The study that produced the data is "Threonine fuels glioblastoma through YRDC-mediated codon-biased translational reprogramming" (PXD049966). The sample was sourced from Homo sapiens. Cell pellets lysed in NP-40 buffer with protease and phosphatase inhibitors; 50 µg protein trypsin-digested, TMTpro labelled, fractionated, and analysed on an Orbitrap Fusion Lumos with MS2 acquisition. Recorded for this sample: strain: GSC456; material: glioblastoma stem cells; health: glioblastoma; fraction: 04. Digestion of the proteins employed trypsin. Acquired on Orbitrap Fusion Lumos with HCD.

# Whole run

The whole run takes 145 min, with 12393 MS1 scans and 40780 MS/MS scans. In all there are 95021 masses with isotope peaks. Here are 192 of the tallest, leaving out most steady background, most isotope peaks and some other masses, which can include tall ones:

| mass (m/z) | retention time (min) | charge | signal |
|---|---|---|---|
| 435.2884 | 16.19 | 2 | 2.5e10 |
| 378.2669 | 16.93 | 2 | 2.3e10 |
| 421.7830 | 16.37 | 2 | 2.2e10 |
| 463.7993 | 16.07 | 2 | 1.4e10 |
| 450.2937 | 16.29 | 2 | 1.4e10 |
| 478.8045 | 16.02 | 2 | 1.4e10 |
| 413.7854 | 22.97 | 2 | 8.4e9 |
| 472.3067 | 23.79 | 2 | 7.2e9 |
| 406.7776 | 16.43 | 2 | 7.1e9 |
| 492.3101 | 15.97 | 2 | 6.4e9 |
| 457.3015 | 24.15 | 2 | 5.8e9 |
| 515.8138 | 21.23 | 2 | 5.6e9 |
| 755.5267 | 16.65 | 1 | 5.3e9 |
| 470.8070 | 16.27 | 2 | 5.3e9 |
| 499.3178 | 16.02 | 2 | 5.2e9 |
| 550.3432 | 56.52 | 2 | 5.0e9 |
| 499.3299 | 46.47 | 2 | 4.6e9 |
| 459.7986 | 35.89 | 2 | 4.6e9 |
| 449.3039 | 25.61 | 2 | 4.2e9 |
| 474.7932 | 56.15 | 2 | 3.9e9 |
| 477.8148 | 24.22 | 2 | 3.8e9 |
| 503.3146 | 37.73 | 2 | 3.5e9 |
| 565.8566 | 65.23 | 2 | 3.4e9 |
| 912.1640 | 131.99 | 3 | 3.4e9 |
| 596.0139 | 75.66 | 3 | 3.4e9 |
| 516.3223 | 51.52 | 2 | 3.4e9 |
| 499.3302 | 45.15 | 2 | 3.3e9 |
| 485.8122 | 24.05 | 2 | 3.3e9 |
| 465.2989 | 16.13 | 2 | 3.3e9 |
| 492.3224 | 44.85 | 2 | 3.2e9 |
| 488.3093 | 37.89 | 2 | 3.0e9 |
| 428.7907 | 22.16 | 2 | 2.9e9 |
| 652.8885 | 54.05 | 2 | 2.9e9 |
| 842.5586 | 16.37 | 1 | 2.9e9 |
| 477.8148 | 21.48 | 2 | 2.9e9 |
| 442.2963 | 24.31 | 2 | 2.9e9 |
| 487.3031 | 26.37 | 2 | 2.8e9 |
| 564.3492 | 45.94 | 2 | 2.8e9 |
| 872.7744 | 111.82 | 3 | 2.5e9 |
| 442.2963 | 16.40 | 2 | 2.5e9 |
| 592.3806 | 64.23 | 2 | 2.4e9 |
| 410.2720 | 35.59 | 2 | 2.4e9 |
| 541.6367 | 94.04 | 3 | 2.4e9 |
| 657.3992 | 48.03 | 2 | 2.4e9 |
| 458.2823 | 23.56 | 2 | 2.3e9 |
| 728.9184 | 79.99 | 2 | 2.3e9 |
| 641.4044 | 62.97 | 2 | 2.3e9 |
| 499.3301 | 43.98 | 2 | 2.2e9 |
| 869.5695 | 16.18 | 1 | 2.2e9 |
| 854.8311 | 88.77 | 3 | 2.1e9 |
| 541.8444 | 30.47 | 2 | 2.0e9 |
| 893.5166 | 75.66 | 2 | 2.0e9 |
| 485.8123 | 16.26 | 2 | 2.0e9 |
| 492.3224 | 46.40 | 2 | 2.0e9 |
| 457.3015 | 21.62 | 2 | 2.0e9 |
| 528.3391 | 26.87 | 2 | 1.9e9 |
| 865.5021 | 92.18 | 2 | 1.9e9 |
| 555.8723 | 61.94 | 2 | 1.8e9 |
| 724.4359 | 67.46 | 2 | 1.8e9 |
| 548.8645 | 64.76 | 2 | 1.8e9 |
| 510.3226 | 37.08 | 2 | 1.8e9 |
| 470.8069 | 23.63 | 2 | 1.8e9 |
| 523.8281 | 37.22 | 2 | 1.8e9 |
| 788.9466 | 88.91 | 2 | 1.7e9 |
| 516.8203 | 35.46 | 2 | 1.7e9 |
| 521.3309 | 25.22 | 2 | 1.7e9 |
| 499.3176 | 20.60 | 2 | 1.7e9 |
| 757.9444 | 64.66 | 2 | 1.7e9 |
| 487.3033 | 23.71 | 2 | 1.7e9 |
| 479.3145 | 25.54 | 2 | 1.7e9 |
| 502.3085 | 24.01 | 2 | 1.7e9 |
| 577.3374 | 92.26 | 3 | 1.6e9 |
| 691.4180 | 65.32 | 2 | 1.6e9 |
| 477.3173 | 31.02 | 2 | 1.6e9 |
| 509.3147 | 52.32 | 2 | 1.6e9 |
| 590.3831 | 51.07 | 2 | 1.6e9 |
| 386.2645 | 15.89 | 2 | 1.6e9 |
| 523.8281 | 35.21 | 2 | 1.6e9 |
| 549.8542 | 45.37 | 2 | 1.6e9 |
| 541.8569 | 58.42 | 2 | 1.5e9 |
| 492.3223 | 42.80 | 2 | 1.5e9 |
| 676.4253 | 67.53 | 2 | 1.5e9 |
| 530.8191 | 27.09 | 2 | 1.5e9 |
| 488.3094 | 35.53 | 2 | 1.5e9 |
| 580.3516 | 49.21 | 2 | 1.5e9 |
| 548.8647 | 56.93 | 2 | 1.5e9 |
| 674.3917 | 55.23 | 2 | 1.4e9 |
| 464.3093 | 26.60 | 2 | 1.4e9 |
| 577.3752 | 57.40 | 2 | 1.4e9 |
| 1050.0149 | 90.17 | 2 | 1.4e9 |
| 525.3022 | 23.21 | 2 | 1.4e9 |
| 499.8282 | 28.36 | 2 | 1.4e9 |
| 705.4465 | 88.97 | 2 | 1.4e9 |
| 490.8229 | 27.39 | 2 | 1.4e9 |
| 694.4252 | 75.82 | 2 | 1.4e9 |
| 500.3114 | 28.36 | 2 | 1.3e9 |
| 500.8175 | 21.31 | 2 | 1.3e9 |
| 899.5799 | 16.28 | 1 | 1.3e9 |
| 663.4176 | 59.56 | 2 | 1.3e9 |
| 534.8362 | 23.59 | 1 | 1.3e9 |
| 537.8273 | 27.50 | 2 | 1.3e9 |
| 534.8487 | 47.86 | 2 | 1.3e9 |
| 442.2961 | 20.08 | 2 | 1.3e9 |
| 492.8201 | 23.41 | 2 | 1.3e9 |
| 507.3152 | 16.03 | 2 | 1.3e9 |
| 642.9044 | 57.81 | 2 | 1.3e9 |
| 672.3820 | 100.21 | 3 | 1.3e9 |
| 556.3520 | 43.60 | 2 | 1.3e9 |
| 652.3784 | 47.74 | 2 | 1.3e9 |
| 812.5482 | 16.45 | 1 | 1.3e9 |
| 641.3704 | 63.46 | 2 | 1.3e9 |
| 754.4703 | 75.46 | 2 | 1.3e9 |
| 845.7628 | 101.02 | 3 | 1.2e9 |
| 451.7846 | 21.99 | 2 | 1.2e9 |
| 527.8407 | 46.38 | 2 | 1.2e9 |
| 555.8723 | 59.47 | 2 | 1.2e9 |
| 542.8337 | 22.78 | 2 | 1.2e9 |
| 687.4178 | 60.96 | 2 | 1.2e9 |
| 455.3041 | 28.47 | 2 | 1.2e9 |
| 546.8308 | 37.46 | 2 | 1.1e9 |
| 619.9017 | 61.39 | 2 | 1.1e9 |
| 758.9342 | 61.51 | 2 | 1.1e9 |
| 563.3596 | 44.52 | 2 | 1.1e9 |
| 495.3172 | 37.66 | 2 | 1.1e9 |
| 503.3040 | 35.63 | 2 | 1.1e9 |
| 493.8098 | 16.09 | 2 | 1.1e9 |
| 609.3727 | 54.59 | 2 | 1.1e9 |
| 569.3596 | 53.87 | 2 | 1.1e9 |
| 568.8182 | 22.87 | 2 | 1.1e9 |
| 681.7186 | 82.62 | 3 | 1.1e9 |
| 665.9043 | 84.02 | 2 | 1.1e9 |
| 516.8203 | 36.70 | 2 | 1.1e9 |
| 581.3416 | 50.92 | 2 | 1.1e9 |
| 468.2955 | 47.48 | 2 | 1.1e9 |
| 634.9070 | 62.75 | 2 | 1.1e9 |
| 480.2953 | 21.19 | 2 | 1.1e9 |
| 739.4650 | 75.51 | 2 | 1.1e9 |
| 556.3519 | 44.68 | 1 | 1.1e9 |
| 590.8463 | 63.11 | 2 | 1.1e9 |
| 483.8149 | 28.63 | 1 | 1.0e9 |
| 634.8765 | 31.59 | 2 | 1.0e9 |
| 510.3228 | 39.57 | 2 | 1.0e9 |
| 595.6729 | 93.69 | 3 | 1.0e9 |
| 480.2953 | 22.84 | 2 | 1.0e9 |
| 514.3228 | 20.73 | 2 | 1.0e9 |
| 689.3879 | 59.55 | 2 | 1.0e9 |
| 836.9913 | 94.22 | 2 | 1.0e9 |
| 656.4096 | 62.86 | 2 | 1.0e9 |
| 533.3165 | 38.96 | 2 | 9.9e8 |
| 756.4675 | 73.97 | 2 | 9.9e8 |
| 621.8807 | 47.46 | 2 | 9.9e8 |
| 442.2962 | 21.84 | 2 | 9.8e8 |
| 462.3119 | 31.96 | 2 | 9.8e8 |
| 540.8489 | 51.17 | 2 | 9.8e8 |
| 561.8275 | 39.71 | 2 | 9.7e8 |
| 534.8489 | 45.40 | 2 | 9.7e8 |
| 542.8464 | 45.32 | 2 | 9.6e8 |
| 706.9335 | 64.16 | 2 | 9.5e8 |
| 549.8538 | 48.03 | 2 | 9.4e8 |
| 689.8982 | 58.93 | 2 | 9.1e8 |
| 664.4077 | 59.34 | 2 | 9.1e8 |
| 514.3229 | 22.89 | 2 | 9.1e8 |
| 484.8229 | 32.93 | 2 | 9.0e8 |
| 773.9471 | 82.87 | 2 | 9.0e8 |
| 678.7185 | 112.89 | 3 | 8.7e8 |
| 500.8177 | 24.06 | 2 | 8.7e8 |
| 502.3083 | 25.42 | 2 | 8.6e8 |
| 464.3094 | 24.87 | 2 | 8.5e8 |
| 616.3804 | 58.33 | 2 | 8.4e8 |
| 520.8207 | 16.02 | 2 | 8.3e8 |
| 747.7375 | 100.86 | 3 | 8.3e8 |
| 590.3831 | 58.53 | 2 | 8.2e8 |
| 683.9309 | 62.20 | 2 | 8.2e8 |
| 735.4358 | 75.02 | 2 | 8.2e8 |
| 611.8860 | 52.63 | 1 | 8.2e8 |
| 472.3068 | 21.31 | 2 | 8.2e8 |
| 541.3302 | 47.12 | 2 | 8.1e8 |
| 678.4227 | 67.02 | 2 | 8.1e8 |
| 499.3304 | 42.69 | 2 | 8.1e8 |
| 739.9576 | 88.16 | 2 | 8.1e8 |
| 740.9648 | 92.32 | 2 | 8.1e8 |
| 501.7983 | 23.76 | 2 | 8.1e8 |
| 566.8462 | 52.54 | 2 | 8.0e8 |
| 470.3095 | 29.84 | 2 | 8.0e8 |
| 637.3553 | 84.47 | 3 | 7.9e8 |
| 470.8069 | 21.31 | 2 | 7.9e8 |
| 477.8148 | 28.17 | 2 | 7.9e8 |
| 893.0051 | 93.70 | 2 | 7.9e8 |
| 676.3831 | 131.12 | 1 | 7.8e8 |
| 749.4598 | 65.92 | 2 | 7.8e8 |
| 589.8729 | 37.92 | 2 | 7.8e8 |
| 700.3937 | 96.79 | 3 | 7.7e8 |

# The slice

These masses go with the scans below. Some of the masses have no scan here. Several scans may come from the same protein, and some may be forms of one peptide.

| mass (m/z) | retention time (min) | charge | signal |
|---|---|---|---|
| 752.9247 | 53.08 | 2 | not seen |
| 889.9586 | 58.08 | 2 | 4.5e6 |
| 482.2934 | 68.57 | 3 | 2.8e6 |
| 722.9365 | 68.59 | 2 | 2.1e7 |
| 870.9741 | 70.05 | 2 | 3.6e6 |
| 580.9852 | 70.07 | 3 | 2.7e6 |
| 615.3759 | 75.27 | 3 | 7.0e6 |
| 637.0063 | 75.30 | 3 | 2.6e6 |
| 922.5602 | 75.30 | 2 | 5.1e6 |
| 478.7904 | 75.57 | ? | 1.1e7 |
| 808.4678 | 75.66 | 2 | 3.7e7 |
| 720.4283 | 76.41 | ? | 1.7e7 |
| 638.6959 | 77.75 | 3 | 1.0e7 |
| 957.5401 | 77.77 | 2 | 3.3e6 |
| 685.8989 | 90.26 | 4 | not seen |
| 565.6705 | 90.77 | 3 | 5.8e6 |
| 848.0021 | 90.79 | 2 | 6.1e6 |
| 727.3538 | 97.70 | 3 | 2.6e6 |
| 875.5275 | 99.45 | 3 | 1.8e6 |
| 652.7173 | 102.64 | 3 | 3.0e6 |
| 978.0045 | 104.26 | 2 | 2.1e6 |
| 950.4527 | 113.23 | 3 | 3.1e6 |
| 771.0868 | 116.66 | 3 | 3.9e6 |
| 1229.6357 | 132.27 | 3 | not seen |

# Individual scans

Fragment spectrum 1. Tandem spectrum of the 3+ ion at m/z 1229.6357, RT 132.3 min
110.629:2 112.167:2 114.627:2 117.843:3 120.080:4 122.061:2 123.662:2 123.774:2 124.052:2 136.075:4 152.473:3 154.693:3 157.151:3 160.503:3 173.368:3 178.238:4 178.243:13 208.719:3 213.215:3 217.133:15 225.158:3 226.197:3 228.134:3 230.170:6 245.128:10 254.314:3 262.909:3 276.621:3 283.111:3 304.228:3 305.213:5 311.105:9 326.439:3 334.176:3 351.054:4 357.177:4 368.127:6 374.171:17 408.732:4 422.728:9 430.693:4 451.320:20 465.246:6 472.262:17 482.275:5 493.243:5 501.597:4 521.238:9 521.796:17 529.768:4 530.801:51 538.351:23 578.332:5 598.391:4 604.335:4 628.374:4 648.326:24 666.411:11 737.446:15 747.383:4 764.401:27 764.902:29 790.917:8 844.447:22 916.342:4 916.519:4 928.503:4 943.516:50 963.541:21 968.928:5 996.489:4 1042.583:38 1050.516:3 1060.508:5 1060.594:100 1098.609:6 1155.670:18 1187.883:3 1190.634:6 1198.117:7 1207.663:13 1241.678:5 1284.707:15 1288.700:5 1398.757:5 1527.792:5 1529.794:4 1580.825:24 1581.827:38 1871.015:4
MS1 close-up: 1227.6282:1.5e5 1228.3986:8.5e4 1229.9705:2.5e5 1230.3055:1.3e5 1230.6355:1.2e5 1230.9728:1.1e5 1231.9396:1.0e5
Proposed peptide: (+304.21)-DNNPVVVLENELM(+15.99)YGVPFEFPPEAQSK(+304.21) (99%)
From: Pyruvate dehydrogenase E1 component subunit beta, mitochondrial (PDHB, P11177)
Fragment annotation: 120.080: imm(F), 136.075: imm(Y), 217.133: internal PF-CO, 245.128: internal PF, 283.111: internal M(+15.99)Y-CO, 305.213: cleaved tag, 311.105: internal M(+15.99)Y, 357.177: internal LEN, 368.127: internal M(+15.99)YG, 374.171: internal PFE, 451.320: y1, 482.275: y6++, 521.238: internal PFEF, 521.796: y7-H2O++, 530.801: y7++, 538.351: y2, 604.335: y8++, 648.326: b3, 666.411: y3, 737.446: y4, 790.917: y11++, 844.447: b5, 943.516: b6, 963.541: y6, 1042.583: b7, 1060.594: y7, 1155.670: b8, 1190.634: y8-NH3, 1207.663: y8, 1284.707: b9, 1398.757: b10, 1527.792: b11, 1580.825: y11, 1581.827: y11 M+1

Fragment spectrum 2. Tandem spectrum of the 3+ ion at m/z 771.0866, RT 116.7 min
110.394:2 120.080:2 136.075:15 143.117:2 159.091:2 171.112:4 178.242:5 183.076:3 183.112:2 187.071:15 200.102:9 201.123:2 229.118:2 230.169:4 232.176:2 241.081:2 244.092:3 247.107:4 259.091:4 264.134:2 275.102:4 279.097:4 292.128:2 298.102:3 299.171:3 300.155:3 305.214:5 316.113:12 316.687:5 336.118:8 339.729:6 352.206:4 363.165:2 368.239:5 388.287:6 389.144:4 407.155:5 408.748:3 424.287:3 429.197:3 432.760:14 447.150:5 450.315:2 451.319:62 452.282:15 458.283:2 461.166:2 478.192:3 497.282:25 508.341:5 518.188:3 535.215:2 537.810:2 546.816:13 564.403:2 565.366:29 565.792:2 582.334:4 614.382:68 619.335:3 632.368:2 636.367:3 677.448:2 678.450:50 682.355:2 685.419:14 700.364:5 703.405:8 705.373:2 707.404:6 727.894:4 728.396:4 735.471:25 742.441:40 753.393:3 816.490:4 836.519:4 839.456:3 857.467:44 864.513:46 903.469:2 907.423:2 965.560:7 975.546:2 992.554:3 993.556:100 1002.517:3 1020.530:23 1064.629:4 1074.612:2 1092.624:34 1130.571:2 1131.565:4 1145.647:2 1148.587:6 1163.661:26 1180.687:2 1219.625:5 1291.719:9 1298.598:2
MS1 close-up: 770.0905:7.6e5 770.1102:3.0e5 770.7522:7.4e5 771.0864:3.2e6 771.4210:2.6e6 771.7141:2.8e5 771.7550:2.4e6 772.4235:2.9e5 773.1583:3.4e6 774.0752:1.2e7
Proposed peptide: (+304.21)-FLLGEEVAQYDGAYK(+304.21) (99%)
From: Pyruvate dehydrogenase E1 component subunit beta, mitochondrial (PDHB, P11177)
Fragment annotation: 120.080: imm(F), 136.075: imm(Y), 143.117: internal LG-CO, 171.112: internal LG, 187.071: internal GE, 200.102: internal AQ, 201.123: internal EV-CO, 229.118: internal EV, 241.081: internal EE-H2O, 244.092: internal DGA, 259.091: internal EE, 264.134: internal QY-CO, 279.097: internal YD, 292.128: internal QY, 298.102: internal GEE-H2O, 299.171: internal VAQ, 300.155: internal LGE, 305.214: cleaved tag, 316.113: internal GEE, 336.118: internal YDG, 363.165: internal AQY, 407.155: internal QYD, 424.287: a1, 429.197: internal LGEE, 451.319: y1, 452.282: b1, 478.192: internal AQYD, 565.366: b2, 565.792: y7-H2O++, 614.382: y2, 678.450: b3, 685.419: y3, 735.471: b4, 742.441: y4, 836.519: a5, 839.456: y5-H2O, 857.467: y5, 864.513: b5, 965.560: a6, 975.546: b6-H2O, 993.556: b6, 1002.517: y6-H2O, 1020.530: y6, 1064.629: a7, 1074.612: b7-H2O, 1092.624: b7, 1130.571: y7-H2O, 1131.565: y7-NH3, 1145.647: b8-H2O, 1148.587: y7, 1163.661: b8, 1219.625: y8, 1291.719: b9

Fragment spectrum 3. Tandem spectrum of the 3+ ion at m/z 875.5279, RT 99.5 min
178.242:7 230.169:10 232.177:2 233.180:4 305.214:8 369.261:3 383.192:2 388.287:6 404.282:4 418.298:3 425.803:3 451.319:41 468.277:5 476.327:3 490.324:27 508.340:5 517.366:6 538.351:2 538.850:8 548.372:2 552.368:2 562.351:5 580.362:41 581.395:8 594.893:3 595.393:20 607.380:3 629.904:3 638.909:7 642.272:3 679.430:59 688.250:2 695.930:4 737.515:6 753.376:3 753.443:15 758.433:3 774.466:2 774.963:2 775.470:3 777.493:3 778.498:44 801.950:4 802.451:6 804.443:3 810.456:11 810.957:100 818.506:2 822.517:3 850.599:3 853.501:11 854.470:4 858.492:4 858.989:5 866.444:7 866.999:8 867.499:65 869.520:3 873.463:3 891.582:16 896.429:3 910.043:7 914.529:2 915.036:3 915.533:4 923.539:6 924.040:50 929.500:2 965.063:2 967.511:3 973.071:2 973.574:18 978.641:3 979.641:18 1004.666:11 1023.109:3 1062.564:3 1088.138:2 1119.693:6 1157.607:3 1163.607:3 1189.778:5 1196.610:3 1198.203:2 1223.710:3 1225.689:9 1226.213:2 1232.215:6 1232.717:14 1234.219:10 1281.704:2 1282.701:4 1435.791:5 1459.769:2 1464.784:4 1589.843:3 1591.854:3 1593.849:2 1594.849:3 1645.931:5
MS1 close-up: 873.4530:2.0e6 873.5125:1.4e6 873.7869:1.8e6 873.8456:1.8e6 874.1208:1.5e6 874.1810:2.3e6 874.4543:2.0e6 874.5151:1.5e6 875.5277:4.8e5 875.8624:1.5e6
Proposed peptide: (+304.21)-K(+304.21)LEPISNDDLLVVEK(+304.21) (99%)
From: Myoferlin (MYOF, Q9NZM1)
Fragment annotation: 305.214: cleaved tag, 369.261: b1++, 425.803: b2++, 451.319: y1, 490.324: b3++, 538.850: b4++, 562.351: y2-H2O, 580.362: y2, 595.393: b5++, 629.904: b6-H2O++, 638.909: b6++, 642.272: internal PISNDD, 679.430: y3, 695.930: b7++, 737.515: b1, 753.443: b8++, 778.498: y4, 801.950: b9-H2O++, 802.451: b9-NH3++, 810.957: b9++, 850.599: b2, 858.492: b10-H2O++, 858.989: b10-NH3++, 867.499: b10++, 869.520: precursor-H2O+++, 891.582: y5, 915.036: b11-H2O++, 915.533: b11-NH3++, 924.040: b11++, 965.063: b12-NH3++, 973.574: b12++, 979.641: b3, 1004.666: y6, 1023.109: b13++, 1119.693: y7, 1189.778: b5, 1435.791: y10, 1645.931: y12

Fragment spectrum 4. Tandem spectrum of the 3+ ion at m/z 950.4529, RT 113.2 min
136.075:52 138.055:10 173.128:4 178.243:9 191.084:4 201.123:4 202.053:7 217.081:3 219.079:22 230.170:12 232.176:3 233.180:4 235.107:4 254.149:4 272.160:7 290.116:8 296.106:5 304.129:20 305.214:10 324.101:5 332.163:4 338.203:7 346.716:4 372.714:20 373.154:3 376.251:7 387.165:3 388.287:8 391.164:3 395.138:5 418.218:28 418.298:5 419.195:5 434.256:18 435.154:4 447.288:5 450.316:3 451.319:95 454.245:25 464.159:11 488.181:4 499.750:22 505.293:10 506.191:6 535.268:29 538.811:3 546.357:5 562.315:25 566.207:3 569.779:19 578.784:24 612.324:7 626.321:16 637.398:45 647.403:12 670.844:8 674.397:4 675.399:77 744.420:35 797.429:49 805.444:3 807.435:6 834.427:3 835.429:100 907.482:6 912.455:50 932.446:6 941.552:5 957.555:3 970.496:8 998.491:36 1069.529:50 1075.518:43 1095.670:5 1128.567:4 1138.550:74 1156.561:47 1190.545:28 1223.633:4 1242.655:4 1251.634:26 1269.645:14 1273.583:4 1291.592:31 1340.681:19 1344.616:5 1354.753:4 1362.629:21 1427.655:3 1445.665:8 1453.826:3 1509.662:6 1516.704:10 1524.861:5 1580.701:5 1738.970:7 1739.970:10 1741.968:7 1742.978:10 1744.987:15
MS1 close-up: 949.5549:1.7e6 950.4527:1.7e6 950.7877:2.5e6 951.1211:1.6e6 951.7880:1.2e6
Proposed peptide: (+304.21)-EAGIC(+57.02)YASIAM(+15.99)ATDYDC(+57.02)WK(+304.21) (99%)
From: S-methyl-5'-thioadenosine phosphorylase (MTAP, Q13126)
Fragment annotation: 136.075: imm(Y), 173.128: internal SI-CO, 191.084: internal AM(+15.99)-CO, 201.123: internal SI, 217.081: internal TD, 219.079: internal AM(+15.99), 235.107: internal YA, 254.149: internal ASI-H2O, 272.160: internal ASI, 290.116: internal AM(+15.99)A, 296.106: internal C(+57.02)Y-CO, 305.214: cleaved tag, 324.101: internal C(+57.02)Y, 332.163: internal IAM(+15.99), 391.164: internal AM(+15.99)AT, 395.138: internal C(+57.02)YA, 419.195: internal SIAM(+15.99), 434.256: b1, 435.154: internal M(+15.99)ATD, 451.319: y1, 505.293: b2, 562.315: b3, 637.398: y2, 647.403: a4, 675.399: b4, 797.429: y3, 807.435: a5, 835.429: b5, 912.455: y4, 970.496: a6, 998.491: b6, 1069.529: b7, 1075.518: y5, 1128.567: a8, 1138.550: b8-H2O, 1156.561: b8, 1190.545: y6, 1251.634: b9-H2O, 1269.645: b9, 1273.583: y7-H2O, 1291.592: y7, 1340.681: b10, 1344.616: y8-H2O, 1362.629: y8, 1445.665: y9-CH4SO, 1509.662: y9, 1516.704: y10-CH4SO, 1580.701: y10

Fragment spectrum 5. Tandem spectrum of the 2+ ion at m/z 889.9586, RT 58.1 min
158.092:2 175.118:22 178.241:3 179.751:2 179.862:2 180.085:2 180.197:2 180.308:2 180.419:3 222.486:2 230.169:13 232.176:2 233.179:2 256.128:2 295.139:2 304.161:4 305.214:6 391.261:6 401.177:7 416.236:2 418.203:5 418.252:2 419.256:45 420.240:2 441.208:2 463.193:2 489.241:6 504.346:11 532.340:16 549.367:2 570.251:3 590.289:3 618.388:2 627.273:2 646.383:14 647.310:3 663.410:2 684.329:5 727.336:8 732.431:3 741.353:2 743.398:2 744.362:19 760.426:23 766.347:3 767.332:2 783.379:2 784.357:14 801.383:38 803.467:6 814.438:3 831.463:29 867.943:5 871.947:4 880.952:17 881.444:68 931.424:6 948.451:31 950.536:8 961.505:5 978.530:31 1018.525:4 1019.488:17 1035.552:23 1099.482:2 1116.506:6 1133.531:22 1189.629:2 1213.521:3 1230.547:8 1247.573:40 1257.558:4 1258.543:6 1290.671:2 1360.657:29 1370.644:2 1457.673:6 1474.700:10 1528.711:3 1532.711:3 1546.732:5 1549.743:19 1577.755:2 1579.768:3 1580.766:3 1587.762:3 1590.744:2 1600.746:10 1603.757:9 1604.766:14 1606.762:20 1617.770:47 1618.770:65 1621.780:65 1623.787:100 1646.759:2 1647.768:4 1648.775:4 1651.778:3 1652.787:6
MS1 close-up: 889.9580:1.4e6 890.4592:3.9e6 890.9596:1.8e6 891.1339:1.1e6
Proposed peptide: (+304.21)-NINNAFGPGTANER (99%)
From: Histone-lysine N-methyltransferase SETMAR (SETMAR, Q53H47)
Fragment annotation: 158.092: y1-NH3, 175.118: y1, 256.128: internal PGT, 304.161: y2, 305.214: cleaved tag, 391.261: a1, 401.177: y3-NH3, 418.203: y3, 419.256: b1, 441.208: internal PGTAN, 489.241: y4, 504.346: a2, 532.340: b2, 570.251: internal PGTANE, 590.289: y5, 618.388: a3, 646.383: b3, 647.310: y6, 727.336: y7-NH3, 732.431: a4, 743.398: b4-NH3, 744.362: y7, 760.426: b4, 783.379: y8-H2O, 784.357: y8-NH3, 801.383: y8, 803.467: a5, 814.438: b5-NH3, 831.463: b5, 880.952: precursor-H2O++, 881.444: precursor-NH3++, 931.424: y9-NH3, 948.451: y9, 950.536: a6, 961.505: b6-NH3, 978.530: b6, 1018.525: b7-NH3, 1019.488: y10, 1035.552: b7, 1116.506: y11-NH3, 1133.531: y11, 1189.629: b9, 1230.547: y12-NH3, 1247.573: y12, 1290.671: b10, 1360.657: y13, 1587.762: b13-NH3

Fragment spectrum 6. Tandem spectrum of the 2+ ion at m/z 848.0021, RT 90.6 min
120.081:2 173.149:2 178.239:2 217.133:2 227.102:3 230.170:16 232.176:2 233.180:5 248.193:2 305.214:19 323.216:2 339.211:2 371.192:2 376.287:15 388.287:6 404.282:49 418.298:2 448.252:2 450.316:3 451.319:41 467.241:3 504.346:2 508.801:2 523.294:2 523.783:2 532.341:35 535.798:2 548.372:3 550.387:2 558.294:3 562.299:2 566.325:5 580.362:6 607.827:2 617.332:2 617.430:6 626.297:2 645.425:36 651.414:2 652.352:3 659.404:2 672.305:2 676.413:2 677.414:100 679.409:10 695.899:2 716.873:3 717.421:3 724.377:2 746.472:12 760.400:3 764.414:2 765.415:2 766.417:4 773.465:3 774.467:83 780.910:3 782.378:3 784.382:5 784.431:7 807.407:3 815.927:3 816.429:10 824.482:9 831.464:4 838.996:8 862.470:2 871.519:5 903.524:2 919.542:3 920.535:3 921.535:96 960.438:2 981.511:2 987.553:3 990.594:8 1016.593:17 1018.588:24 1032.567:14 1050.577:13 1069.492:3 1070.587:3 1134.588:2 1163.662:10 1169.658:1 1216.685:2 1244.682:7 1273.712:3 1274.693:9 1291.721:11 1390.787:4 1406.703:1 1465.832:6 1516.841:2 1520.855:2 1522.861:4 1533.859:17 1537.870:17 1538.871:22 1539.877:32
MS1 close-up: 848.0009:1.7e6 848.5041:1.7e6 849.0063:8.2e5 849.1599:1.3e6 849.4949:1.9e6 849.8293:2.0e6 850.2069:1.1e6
Proposed peptide: (+304.21)-VQLEPFPEK(+304.21) (99%)
From: Deoxyguanosine kinase, mitochondrial (DGUOK, Q16854)
Fragment annotation: 120.081: imm(F), 227.102: internal EP, 305.214: cleaved tag, 371.192: internal QLE, 376.287: a1, 404.282: b1, 451.319: y1, 504.346: a2, 532.341: b2, 580.362: y2, 617.430: a3, 645.425: b3, 659.404: y3-H2O, 677.414: y3, 746.472: a4, 774.467: b4, 824.482: y4, 838.996: precursor-H2O++, 871.519: b5, 903.524: y5-H2O, 921.535: y5, 990.594: a6, 1018.588: b6, 1032.567: y6-H2O, 1050.577: y6, 1163.662: y7, 1216.685: a8, 1244.682: b8, 1273.712: y8-H2O, 1274.693: y8-NH3, 1291.721: y8

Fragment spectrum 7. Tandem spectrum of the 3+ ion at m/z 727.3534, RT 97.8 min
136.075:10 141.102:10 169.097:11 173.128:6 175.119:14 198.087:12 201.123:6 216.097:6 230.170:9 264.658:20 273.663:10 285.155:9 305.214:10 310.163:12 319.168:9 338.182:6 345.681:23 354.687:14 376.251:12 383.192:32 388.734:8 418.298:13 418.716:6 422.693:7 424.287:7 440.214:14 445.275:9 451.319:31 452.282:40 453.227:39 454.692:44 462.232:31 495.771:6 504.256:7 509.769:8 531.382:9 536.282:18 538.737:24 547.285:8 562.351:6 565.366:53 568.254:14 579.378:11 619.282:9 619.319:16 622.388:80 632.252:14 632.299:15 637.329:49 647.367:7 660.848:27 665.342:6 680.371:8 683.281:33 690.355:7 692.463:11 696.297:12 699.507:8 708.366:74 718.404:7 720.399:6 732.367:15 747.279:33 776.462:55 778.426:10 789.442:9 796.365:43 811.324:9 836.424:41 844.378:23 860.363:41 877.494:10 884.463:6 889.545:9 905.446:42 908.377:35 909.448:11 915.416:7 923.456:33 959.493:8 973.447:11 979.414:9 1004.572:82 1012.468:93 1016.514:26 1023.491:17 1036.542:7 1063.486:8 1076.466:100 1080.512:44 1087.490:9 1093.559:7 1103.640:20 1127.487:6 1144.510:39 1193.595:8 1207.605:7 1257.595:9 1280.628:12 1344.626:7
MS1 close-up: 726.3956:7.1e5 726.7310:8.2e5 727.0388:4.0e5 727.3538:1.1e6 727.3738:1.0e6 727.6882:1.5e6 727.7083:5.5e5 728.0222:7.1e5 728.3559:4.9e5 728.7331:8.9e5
Proposed peptide: (+304.21)-AC(+57.02)TAQSLGNLLDM(+15.99)M(+15.99)YR (99%)
From: Deoxyguanosine kinase, mitochondrial (DGUOK, Q16854)
Fragment annotation: 136.075: imm(Y), 175.119: y1, 285.155: internal LGN, 305.214: cleaved tag, 338.182: y2, 376.251: b1, 536.282: b2, 568.254: y4-CH4SO, 619.319: b3-H2O, 632.252: y4, 637.329: b3, 680.371: a4, 683.281: y5-CH4SO, 690.355: b4-H2O, 708.366: b4, 747.279: y5, 796.365: y6-CH4SO, 836.424: b5, 860.363: y6, 905.446: b6-H2O, 909.448: y7-CH4SO, 923.456: b6, 973.447: y7, 1023.491: y8-CH4SO, 1036.542: b7, 1080.512: y9-CH4SO, 1087.490: y8, 1093.559: b8, 1127.487: y9-NH3, 1144.510: y9, 1193.595: y10-CH4SO, 1207.605: b9, 1257.595: y10, 1280.628: y11-CH4SO, 1344.626: y11

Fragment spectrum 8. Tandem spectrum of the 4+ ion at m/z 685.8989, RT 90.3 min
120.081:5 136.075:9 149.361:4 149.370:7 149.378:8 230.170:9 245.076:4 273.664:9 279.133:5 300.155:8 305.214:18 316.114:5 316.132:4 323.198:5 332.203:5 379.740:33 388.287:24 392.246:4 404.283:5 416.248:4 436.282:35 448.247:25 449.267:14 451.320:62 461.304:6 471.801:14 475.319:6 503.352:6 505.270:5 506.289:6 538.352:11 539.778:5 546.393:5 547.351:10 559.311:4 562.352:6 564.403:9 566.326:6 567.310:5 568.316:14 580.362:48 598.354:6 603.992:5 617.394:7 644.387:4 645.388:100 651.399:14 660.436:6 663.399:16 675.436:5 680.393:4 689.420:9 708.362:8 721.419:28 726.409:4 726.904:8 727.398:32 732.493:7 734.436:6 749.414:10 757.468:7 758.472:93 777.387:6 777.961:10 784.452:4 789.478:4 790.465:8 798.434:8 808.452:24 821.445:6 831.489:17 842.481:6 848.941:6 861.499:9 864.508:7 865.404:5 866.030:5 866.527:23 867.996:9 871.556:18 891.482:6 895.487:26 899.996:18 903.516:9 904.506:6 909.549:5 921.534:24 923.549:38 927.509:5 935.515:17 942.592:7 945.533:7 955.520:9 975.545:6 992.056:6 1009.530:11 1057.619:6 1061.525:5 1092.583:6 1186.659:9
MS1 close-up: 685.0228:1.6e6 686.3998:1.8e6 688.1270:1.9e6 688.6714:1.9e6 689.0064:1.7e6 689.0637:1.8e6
Proposed peptide: (+304.21)-SGPVILADEIK(+304.21)NPAM(+15.99)EK(+304.21) (99%)
From: Arfaptin-1 (ARFIP1, P53367)
Fragment annotation: 245.076: internal DE, 300.155: internal LAD, 305.214: cleaved tag, 316.114: internal ADE, 316.132: internal PAM(+15.99), 392.246: b1, 416.248: y5-CH4SO++, 448.247: y5++, 449.267: b2, 451.320: y1, 505.270: y6++, 546.393: internal IK(+304.21), 547.351: internal K(+304.21)N, 562.352: y2-H2O, 580.362: y2, 617.394: a4, 645.388: b4, 660.436: internal IK(+304.21)N, 663.399: y3-CH4SO, 675.436: internal EIK(+304.21), 689.420: y7-CH4SO++, 721.419: y7++, 727.398: y3, 734.436: y4-CH4SO, 758.472: b5, 777.961: y8++, 789.478: internal EIK(+304.21)N, 790.465: internal DEIK(+304.21), 798.434: y4, 831.489: y5-CH4SO, 842.481: y9++, 866.527: b11++, 867.996: y10-CH4SO++, 871.556: b6, 891.482: y10-NH3++, 895.487: y5, 899.996: y10++, 903.516: y11-CH4SO++, 923.549: b12++, 935.515: y11++, 942.592: b7, 945.533: y6-CH4SO, 992.056: y12++, 1009.530: y6, 1057.619: b8, 1186.659: b9

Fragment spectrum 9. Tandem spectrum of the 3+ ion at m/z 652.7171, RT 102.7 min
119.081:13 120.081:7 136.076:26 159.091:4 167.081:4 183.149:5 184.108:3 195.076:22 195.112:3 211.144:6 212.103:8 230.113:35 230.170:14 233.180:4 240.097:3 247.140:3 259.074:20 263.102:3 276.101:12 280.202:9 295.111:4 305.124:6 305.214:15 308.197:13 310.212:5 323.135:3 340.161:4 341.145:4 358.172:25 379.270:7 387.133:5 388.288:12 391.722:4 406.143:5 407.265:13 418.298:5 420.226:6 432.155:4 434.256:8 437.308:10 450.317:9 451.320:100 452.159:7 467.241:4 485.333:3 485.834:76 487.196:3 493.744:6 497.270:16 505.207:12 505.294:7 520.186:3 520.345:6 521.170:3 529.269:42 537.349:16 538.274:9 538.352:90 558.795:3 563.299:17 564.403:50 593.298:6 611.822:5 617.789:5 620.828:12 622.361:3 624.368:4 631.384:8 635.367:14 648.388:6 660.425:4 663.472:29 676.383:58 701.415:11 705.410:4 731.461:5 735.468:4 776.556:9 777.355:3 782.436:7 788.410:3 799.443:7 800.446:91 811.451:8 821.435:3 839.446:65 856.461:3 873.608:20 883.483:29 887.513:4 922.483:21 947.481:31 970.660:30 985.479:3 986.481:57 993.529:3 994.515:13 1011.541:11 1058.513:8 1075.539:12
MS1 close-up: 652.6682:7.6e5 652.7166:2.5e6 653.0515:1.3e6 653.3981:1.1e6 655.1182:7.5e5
Proposed peptide: (+304.21)-EELYM(+15.99)PPLVIK(+304.21) (99%)
From: Myoferlin (MYOF, Q9NZM1)
Fragment annotation: 136.076: imm(Y), 305.214: cleaved tag, 308.197: internal PPL, 310.212: internal PLV, 407.265: internal PPLV, 434.256: b1, 437.308: y5++, 451.320: y1, 485.834: y6++, 505.207: internal YM(+15.99)PP, 520.345: internal PPLVI, 563.299: b2, 564.403: y2, 631.384: precursor-CH4SO+++, 648.388: a3, 663.472: y3, 676.383: b3, 776.556: y4, 811.451: a4, 821.435: b4-H2O, 839.446: b4, 873.608: y5, 922.483: b5-CH4SO, 970.660: y6, 986.481: b5

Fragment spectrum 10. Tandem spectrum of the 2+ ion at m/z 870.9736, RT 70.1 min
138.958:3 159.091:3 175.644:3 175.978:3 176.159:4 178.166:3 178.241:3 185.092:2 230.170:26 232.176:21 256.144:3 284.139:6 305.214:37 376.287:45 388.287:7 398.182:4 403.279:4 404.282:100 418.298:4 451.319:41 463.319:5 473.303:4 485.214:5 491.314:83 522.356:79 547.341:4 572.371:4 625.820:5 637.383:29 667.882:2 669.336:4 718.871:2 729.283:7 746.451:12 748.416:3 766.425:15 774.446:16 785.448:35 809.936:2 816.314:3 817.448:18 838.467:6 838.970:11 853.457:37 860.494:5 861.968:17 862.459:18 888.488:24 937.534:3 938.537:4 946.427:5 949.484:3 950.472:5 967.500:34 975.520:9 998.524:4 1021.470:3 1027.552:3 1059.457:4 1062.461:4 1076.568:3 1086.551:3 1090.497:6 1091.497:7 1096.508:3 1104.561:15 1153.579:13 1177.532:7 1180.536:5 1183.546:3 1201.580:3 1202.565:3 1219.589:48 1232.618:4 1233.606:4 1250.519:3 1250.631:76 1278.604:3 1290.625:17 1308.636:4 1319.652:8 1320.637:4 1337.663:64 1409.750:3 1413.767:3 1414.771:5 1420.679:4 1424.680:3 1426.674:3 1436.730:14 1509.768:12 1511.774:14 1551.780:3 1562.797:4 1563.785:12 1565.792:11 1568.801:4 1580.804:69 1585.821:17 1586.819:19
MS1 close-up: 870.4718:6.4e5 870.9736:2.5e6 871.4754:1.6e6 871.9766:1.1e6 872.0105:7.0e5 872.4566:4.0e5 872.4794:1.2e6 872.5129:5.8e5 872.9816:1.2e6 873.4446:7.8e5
Proposed peptide: (+304.21)-VSPWNSEDAK(+304.21) (99%)
From: Pyruvate dehydrogenase E1 component subunit beta, mitochondrial (PDHB, P11177)
Fragment annotation: 159.091: imm(W), 185.092: internal SP, 256.144: internal PW-CO, 284.139: internal PW, 305.214: cleaved tag, 376.287: a1, 398.182: internal PWN, 404.282: b1, 451.319: y1, 463.319: a2, 473.303: b2-H2O, 485.214: internal SPWN, 491.314: b2, 522.356: y2, 625.820: y8++, 637.383: y3, 669.336: y9++, 729.283: internal PWNSED, 746.451: a4, 748.416: y4-H2O, 766.425: y4, 774.446: b4, 853.457: y5, 860.494: a5, 861.968: precursor-H2O++, 862.459: precursor-NH3++, 888.488: b5, 949.484: y6-H2O, 950.472: y6-NH3, 967.500: y6, 975.520: b6, 1076.568: a7, 1086.551: b7-H2O, 1104.561: b7, 1153.579: y7, 1201.580: b8-H2O, 1202.565: b8-NH3, 1219.589: b8, 1232.618: y8-H2O, 1233.606: y8-NH3, 1250.631: y8, 1290.625: b9, 1319.652: y9-H2O, 1320.637: y9-NH3, 1337.663: y9

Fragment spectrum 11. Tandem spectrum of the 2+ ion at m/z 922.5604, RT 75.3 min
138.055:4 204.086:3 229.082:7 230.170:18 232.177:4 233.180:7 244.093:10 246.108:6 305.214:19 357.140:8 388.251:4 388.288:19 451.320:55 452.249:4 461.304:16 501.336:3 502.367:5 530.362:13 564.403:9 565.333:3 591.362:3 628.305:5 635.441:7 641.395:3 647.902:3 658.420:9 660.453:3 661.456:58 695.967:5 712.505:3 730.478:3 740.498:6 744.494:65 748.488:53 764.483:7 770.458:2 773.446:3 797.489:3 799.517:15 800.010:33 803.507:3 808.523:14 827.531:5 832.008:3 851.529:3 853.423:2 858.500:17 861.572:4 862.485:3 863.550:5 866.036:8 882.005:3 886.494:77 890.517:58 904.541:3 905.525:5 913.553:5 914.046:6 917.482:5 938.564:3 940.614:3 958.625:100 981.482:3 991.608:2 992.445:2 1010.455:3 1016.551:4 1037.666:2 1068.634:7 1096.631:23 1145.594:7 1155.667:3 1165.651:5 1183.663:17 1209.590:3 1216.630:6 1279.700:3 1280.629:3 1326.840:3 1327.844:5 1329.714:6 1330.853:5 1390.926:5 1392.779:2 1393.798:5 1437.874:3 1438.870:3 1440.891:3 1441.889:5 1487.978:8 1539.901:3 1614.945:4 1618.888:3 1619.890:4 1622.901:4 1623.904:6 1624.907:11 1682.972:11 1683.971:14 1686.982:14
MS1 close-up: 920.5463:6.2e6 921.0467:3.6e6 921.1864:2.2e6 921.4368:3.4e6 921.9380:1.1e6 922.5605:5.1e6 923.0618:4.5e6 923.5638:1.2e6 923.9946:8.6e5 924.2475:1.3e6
Proposed peptide: (+42.01)-ADQPK(+304.21)PISPLK(+304.21) (99%)
From: Mitochondrial carnitine/acylcarnitine carrier protein (SLC25A20, O43772)
Fragment annotation: 229.082: b2, 244.093: internal DQ, 305.214: cleaved tag, 357.140: b3, 451.320: y1, 502.367: internal PK(+304.21)-CO, 530.362: internal PK(+304.21), 564.403: y2, 658.420: internal QPK(+304.21), 661.456: y3, 695.967: y7++, 730.478: y4-H2O, 740.498: internal PK(+304.21)PI, 744.494: y8++, 748.488: y4, 773.446: internal DQPK(+304.21), 799.517: y9-H2O++, 800.010: y9-NH3++, 808.523: y9++, 827.531: internal PK(+304.21)PIS, 858.500: a5, 861.572: y5, 866.036: y10++, 886.494: b5, 913.553: precursor-H2O++, 914.046: precursor-NH3++, 940.614: y6-H2O, 958.625: y6, 1068.634: a7, 1096.631: b7, 1155.667: a8, 1165.651: b8-H2O, 1183.663: b8, 1390.926: y7, 1393.798: b10, 1487.978: y8

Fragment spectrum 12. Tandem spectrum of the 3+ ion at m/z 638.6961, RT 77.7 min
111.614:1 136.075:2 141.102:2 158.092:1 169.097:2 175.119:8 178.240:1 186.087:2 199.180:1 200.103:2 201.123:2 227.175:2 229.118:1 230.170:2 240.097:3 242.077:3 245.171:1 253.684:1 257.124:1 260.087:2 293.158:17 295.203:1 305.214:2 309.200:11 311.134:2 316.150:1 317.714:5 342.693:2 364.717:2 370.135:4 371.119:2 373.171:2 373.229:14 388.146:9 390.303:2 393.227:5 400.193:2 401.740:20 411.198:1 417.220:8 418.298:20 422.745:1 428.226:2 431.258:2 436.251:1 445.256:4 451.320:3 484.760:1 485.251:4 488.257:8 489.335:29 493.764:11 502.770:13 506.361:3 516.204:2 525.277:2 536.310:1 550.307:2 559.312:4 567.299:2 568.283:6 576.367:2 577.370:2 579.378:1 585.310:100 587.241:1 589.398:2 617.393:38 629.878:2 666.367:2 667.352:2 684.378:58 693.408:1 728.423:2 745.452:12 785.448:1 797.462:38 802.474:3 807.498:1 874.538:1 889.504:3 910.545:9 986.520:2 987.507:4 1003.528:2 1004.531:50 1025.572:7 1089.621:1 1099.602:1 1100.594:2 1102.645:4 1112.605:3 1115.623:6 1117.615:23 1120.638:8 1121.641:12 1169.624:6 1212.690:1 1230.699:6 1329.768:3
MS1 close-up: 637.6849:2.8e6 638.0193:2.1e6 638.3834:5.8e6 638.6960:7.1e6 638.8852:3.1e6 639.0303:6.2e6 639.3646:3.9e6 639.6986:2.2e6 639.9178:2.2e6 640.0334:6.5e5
Proposed peptide: (+304.21)-LAQQGSDLIVPAGGQR (99%)
From: Arfaptin-1 (ARFIP1, P53367)
Fragment annotation: 141.102: internal PA-CO, 158.092: y1-NH3, 169.097: internal PA, 175.119: y1, 186.087: internal QG, 199.180: internal LI-CO, 200.103: internal AQ, 201.123: internal DL-CO, 227.175: internal LI, 229.118: internal DL, 242.077: internal GSD-H2O, 257.124: internal QQ, 260.087: internal GSD, 293.158: y6++, 305.214: cleaved tag, 316.150: internal SDL, 342.693: y7++, 373.171: internal GSDL, 388.146: internal QGSD, 390.303: a1, 400.193: y4-NH3, 411.198: internal PAGGQ, 417.220: y4, 418.298: b1, 488.257: y5, 489.335: b2, 568.283: y6-NH3, 585.310: y6, 589.398: a3, 617.393: b3, 667.352: y7-NH3, 684.378: y7, 728.423: b4-NH3, 745.452: b4, 785.448: b5-NH3, 797.462: y8, 802.474: b5, 889.504: b6, 910.545: y9, 986.520: b7-H2O, 987.507: b7-NH3, 1004.531: b7, 1025.572: y10, 1089.621: a8, 1099.602: b8-H2O, 1100.594: b8-NH3, 1112.605: y11, 1117.615: b8, 1169.624: y12, 1212.690: b9-H2O, 1230.699: b9, 1329.768: b10

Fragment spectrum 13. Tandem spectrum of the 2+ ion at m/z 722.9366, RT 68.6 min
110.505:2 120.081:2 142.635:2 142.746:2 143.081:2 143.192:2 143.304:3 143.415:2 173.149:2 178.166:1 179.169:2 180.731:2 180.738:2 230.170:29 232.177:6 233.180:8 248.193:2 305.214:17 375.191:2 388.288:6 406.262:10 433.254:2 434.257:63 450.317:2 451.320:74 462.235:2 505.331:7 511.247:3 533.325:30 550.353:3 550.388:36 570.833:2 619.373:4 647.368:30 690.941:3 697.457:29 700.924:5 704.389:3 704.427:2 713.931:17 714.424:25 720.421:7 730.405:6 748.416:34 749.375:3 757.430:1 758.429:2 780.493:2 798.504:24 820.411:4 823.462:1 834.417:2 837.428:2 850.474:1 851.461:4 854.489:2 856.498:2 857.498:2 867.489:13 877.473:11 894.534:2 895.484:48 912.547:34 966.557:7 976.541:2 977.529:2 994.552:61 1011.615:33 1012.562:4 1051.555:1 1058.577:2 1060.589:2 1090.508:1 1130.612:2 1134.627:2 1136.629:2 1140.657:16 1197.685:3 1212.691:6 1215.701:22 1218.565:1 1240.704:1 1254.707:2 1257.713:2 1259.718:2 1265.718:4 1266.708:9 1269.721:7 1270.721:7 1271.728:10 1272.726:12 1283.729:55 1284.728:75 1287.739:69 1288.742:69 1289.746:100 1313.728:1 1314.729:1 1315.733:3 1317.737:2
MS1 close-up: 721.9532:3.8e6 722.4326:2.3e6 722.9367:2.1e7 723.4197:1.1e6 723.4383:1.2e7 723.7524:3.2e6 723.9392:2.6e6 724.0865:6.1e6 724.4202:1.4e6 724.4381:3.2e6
Proposed peptide: (+304.21)-EVNTFVK(+304.21) (99%)
From: Deoxyguanosine kinase, mitochondrial (DGUOK, Q16854)
Fragment annotation: 120.081: imm(F), 305.214: cleaved tag, 406.262: a1, 434.257: b1, 451.320: y1, 462.235: internal VNTF, 505.331: a2, 533.325: b2, 550.388: y2, 619.373: a3, 647.368: b3, 697.457: y3, 713.931: precursor-H2O++, 714.424: precursor-NH3++, 720.421: a4, 730.405: b4-H2O, 748.416: b4, 780.493: y4-H2O, 798.504: y4, 867.489: a5, 877.473: b5-H2O, 894.534: y5-H2O, 895.484: b5, 912.547: y5, 966.557: a6, 976.541: b6-H2O, 977.529: b6-NH3, 994.552: b6, 1011.615: y6

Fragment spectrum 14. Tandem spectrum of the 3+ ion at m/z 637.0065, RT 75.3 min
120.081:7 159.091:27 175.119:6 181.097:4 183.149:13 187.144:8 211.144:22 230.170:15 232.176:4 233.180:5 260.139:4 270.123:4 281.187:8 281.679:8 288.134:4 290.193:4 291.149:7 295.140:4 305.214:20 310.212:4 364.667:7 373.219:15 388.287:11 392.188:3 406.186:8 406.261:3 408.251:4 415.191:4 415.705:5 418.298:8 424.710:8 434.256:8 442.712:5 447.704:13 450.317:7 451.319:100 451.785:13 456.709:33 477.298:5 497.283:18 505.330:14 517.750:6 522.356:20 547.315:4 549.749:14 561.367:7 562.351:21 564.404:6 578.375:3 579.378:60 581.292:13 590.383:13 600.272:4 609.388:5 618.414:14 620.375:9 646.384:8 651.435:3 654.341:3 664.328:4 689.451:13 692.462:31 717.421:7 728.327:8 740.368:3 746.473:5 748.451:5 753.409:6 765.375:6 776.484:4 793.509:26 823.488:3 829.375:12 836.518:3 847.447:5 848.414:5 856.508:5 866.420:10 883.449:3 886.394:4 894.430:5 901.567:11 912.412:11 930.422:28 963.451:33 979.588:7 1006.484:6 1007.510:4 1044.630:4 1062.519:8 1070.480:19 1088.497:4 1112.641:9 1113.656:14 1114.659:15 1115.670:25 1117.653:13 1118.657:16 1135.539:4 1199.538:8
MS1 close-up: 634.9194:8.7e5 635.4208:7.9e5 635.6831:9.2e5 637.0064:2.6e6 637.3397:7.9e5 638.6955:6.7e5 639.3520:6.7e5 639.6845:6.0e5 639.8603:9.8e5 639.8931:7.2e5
Proposed peptide: (+304.21)-EM(+15.99)M(+15.99)TTWTLQK(+304.21) (99%)
From: Endoplasmic reticulum aminopeptidase 2 (ERAP2, Q6P179)
Fragment annotation: 159.091: imm(W), 281.679: y2-NH3++, 290.193: y2++, 305.214: cleaved tag, 406.261: a1, 434.256: b1, 451.319: y1, 561.367: y2-H2O, 562.351: y2-NH3, 579.378: y2, 581.292: b2, 664.328: b3-CH4SO, 692.462: y3, 728.327: b3, 765.375: b4-CH4SO, 776.484: y4-NH3, 793.509: y4, 829.375: b4, 866.420: b5-CH4SO, 912.412: b5-H2O, 930.422: b5, 979.588: y5, 1199.538: b7-H2O

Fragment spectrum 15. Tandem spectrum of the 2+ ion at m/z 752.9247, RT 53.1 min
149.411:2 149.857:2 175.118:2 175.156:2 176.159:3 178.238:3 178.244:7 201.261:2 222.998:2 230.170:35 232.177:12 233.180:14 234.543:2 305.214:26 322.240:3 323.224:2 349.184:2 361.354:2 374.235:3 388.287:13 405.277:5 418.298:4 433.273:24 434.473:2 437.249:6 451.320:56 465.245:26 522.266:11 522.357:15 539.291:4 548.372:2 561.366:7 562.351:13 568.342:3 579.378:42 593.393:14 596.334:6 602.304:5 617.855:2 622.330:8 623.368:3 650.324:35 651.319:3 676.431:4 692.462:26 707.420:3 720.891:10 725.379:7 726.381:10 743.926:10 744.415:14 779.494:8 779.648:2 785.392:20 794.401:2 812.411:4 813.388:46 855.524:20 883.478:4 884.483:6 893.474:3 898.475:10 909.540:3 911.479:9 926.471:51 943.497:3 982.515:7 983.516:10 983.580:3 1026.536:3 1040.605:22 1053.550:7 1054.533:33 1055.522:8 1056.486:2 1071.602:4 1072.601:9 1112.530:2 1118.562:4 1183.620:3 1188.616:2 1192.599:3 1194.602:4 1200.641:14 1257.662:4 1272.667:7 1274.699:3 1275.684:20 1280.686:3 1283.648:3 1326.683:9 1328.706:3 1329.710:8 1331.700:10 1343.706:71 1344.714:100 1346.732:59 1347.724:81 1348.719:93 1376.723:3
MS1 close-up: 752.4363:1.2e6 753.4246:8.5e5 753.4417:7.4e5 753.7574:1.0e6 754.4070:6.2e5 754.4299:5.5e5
Proposed peptide: (+304.21)-C(+57.02)GQYIQK(+304.21) (99%)
From: Myoferlin (MYOF, Q9NZM1)
Fragment annotation: 305.214: cleaved tag, 437.249: a1, 451.320: y1, 465.245: b1, 522.266: b2, 561.366: y2-H2O, 562.351: y2-NH3, 579.378: y2, 622.330: a3, 650.324: b3, 692.462: y3, 743.926: precursor-H2O++, 744.415: precursor-NH3++, 785.392: a4, 813.388: b4, 855.524: y4, 898.475: a5, 926.471: b5, 983.580: y5, 1026.536: a6, 1040.605: y6, 1054.533: b6

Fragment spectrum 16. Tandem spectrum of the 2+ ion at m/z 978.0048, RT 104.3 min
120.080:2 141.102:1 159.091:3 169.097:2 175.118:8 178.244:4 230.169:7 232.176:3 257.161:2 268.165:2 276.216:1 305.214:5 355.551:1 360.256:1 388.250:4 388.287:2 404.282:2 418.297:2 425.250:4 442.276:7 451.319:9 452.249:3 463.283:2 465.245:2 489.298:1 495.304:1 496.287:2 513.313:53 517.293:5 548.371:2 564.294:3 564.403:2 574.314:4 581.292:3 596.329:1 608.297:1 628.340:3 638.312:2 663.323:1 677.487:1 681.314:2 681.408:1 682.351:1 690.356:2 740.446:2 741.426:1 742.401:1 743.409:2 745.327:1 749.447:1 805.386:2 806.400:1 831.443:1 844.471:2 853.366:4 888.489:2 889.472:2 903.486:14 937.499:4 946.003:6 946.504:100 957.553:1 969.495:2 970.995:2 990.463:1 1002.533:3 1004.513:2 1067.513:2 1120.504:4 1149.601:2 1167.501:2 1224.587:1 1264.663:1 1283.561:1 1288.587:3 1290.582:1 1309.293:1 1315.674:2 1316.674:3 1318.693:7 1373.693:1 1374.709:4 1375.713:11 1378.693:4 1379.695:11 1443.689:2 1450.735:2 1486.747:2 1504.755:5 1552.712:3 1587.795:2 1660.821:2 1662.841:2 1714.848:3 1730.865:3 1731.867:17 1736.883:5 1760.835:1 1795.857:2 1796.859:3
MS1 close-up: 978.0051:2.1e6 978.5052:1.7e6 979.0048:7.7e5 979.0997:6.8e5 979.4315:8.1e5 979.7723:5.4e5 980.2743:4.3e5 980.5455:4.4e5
Proposed peptide: (+304.21)-M(+15.99)EGPAFNFLDAPAVR (99%)
From: Pyruvate dehydrogenase E1 component subunit beta, mitochondrial (PDHB, P11177)
Fragment annotation: 120.080: imm(F), 175.118: y1, 257.161: y2-NH3, 268.165: internal PAV, 305.214: cleaved tag, 425.250: y4-NH3, 442.276: y4, 452.249: b1, 496.287: y5-NH3, 513.313: y5, 517.293: b2-CH4SO, 574.314: b3-CH4SO, 581.292: b2, 628.340: y6, 638.312: b3, 690.356: internal PAFNFL, 741.426: y7, 742.401: b5-CH4SO, 806.400: b5, 888.489: y8, 889.472: b6-CH4SO, 946.003: precursor-CH4SO++, 969.495: precursor-NH3++, 1002.533: y9, 1067.513: b7, 1149.601: y10, 1374.709: y13, 1378.693: b10-CH4SO

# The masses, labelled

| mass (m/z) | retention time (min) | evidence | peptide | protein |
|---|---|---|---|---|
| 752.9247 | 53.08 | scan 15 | (+304.21)-C(+57.02)GQYIQK(+304.21) | MYOF |
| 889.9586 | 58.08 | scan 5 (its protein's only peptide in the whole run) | (+304.21)-NINNAFGPGTANER | SETMAR (rests on one peptide) |
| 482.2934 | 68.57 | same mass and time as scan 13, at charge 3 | (+304.21)-EVNTFVK(+304.21) | DGUOK |
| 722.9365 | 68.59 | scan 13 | (+304.21)-EVNTFVK(+304.21) | DGUOK |
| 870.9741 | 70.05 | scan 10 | (+304.21)-VSPWNSEDAK(+304.21) | PDHB |
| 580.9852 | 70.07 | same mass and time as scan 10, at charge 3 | (+304.21)-VSPWNSEDAK(+304.21) | PDHB |
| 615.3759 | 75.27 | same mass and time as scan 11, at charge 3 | (+42.01)-ADQPK(+304.21)PISPLK(+304.21) | SLC25A20 |
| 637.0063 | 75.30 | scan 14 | (+304.21)-EM(+15.99)M(+15.99)TTWTLQK(+304.21) | ERAP2 |
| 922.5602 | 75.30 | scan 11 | (+42.01)-ADQPK(+304.21)PISPLK(+304.21) | SLC25A20 |
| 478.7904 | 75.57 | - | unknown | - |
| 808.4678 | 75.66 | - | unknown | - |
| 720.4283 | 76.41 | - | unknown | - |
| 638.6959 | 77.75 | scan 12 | (+304.21)-LAQQGSDLIVPAGGQR | ARFIP1 |
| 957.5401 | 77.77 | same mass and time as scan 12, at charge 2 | (+304.21)-LAQQGSDLIVPAGGQR | ARFIP1 |
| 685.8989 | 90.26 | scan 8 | (+304.21)-SGPVILADEIK(+304.21)NPAM(+15.99)EK(+304.21) | ARFIP1 |
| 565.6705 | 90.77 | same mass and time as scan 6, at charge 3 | (+304.21)-VQLEPFPEK(+304.21) | DGUOK |
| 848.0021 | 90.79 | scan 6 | (+304.21)-VQLEPFPEK(+304.21) | DGUOK |
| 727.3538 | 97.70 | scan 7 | (+304.21)-AC(+57.02)TAQSLGNLLDM(+15.99)M(+15.99)YR | DGUOK |
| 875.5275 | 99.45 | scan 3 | (+304.21)-K(+304.21)LEPISNDDLLVVEK(+304.21) | MYOF |
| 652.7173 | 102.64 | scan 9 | (+304.21)-EELYM(+15.99)PPLVIK(+304.21) | MYOF |
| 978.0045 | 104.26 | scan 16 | (+304.21)-M(+15.99)EGPAFNFLDAPAVR | PDHB |
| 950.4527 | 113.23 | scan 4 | (+304.21)-EAGIC(+57.02)YASIAM(+15.99)ATDYDC(+57.02)WK(+304.21) | MTAP |
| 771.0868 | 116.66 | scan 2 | (+304.21)-FLLGEEVAQYDGAYK(+304.21) | PDHB |
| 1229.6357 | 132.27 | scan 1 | (+304.21)-DNNPVVVLENELM(+15.99)YGVPFEFPPEAQSK(+304.21) | PDHB |

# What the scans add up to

- Scans 1, 2, 10 and 16: 4 peptides of Pyruvate dehydrogenase E1 component subunit beta, mitochondrial (PDHB, P11177). These scans cover residues 54-68, 175-184, 193-219 and 310-324 of its 359 residues.
- Scans 3, 9 and 15: 3 peptides of Myoferlin (MYOF, Q9NZM1). These scans cover residues 553-567, 1366-1376 and 1467-1473 of its 2061 residues.
- Scans 6, 7 and 13: 3 peptides of Deoxyguanosine kinase, mitochondrial (DGUOK, Q16854). These scans cover residues 86-101, 121-129 and 269-275 of its 277 residues.
- Scans 8 and 12: 2 peptides of Arfaptin-1 (ARFIP1, P53367). These scans cover residues 88-103 and 108-124 of its 373 residues.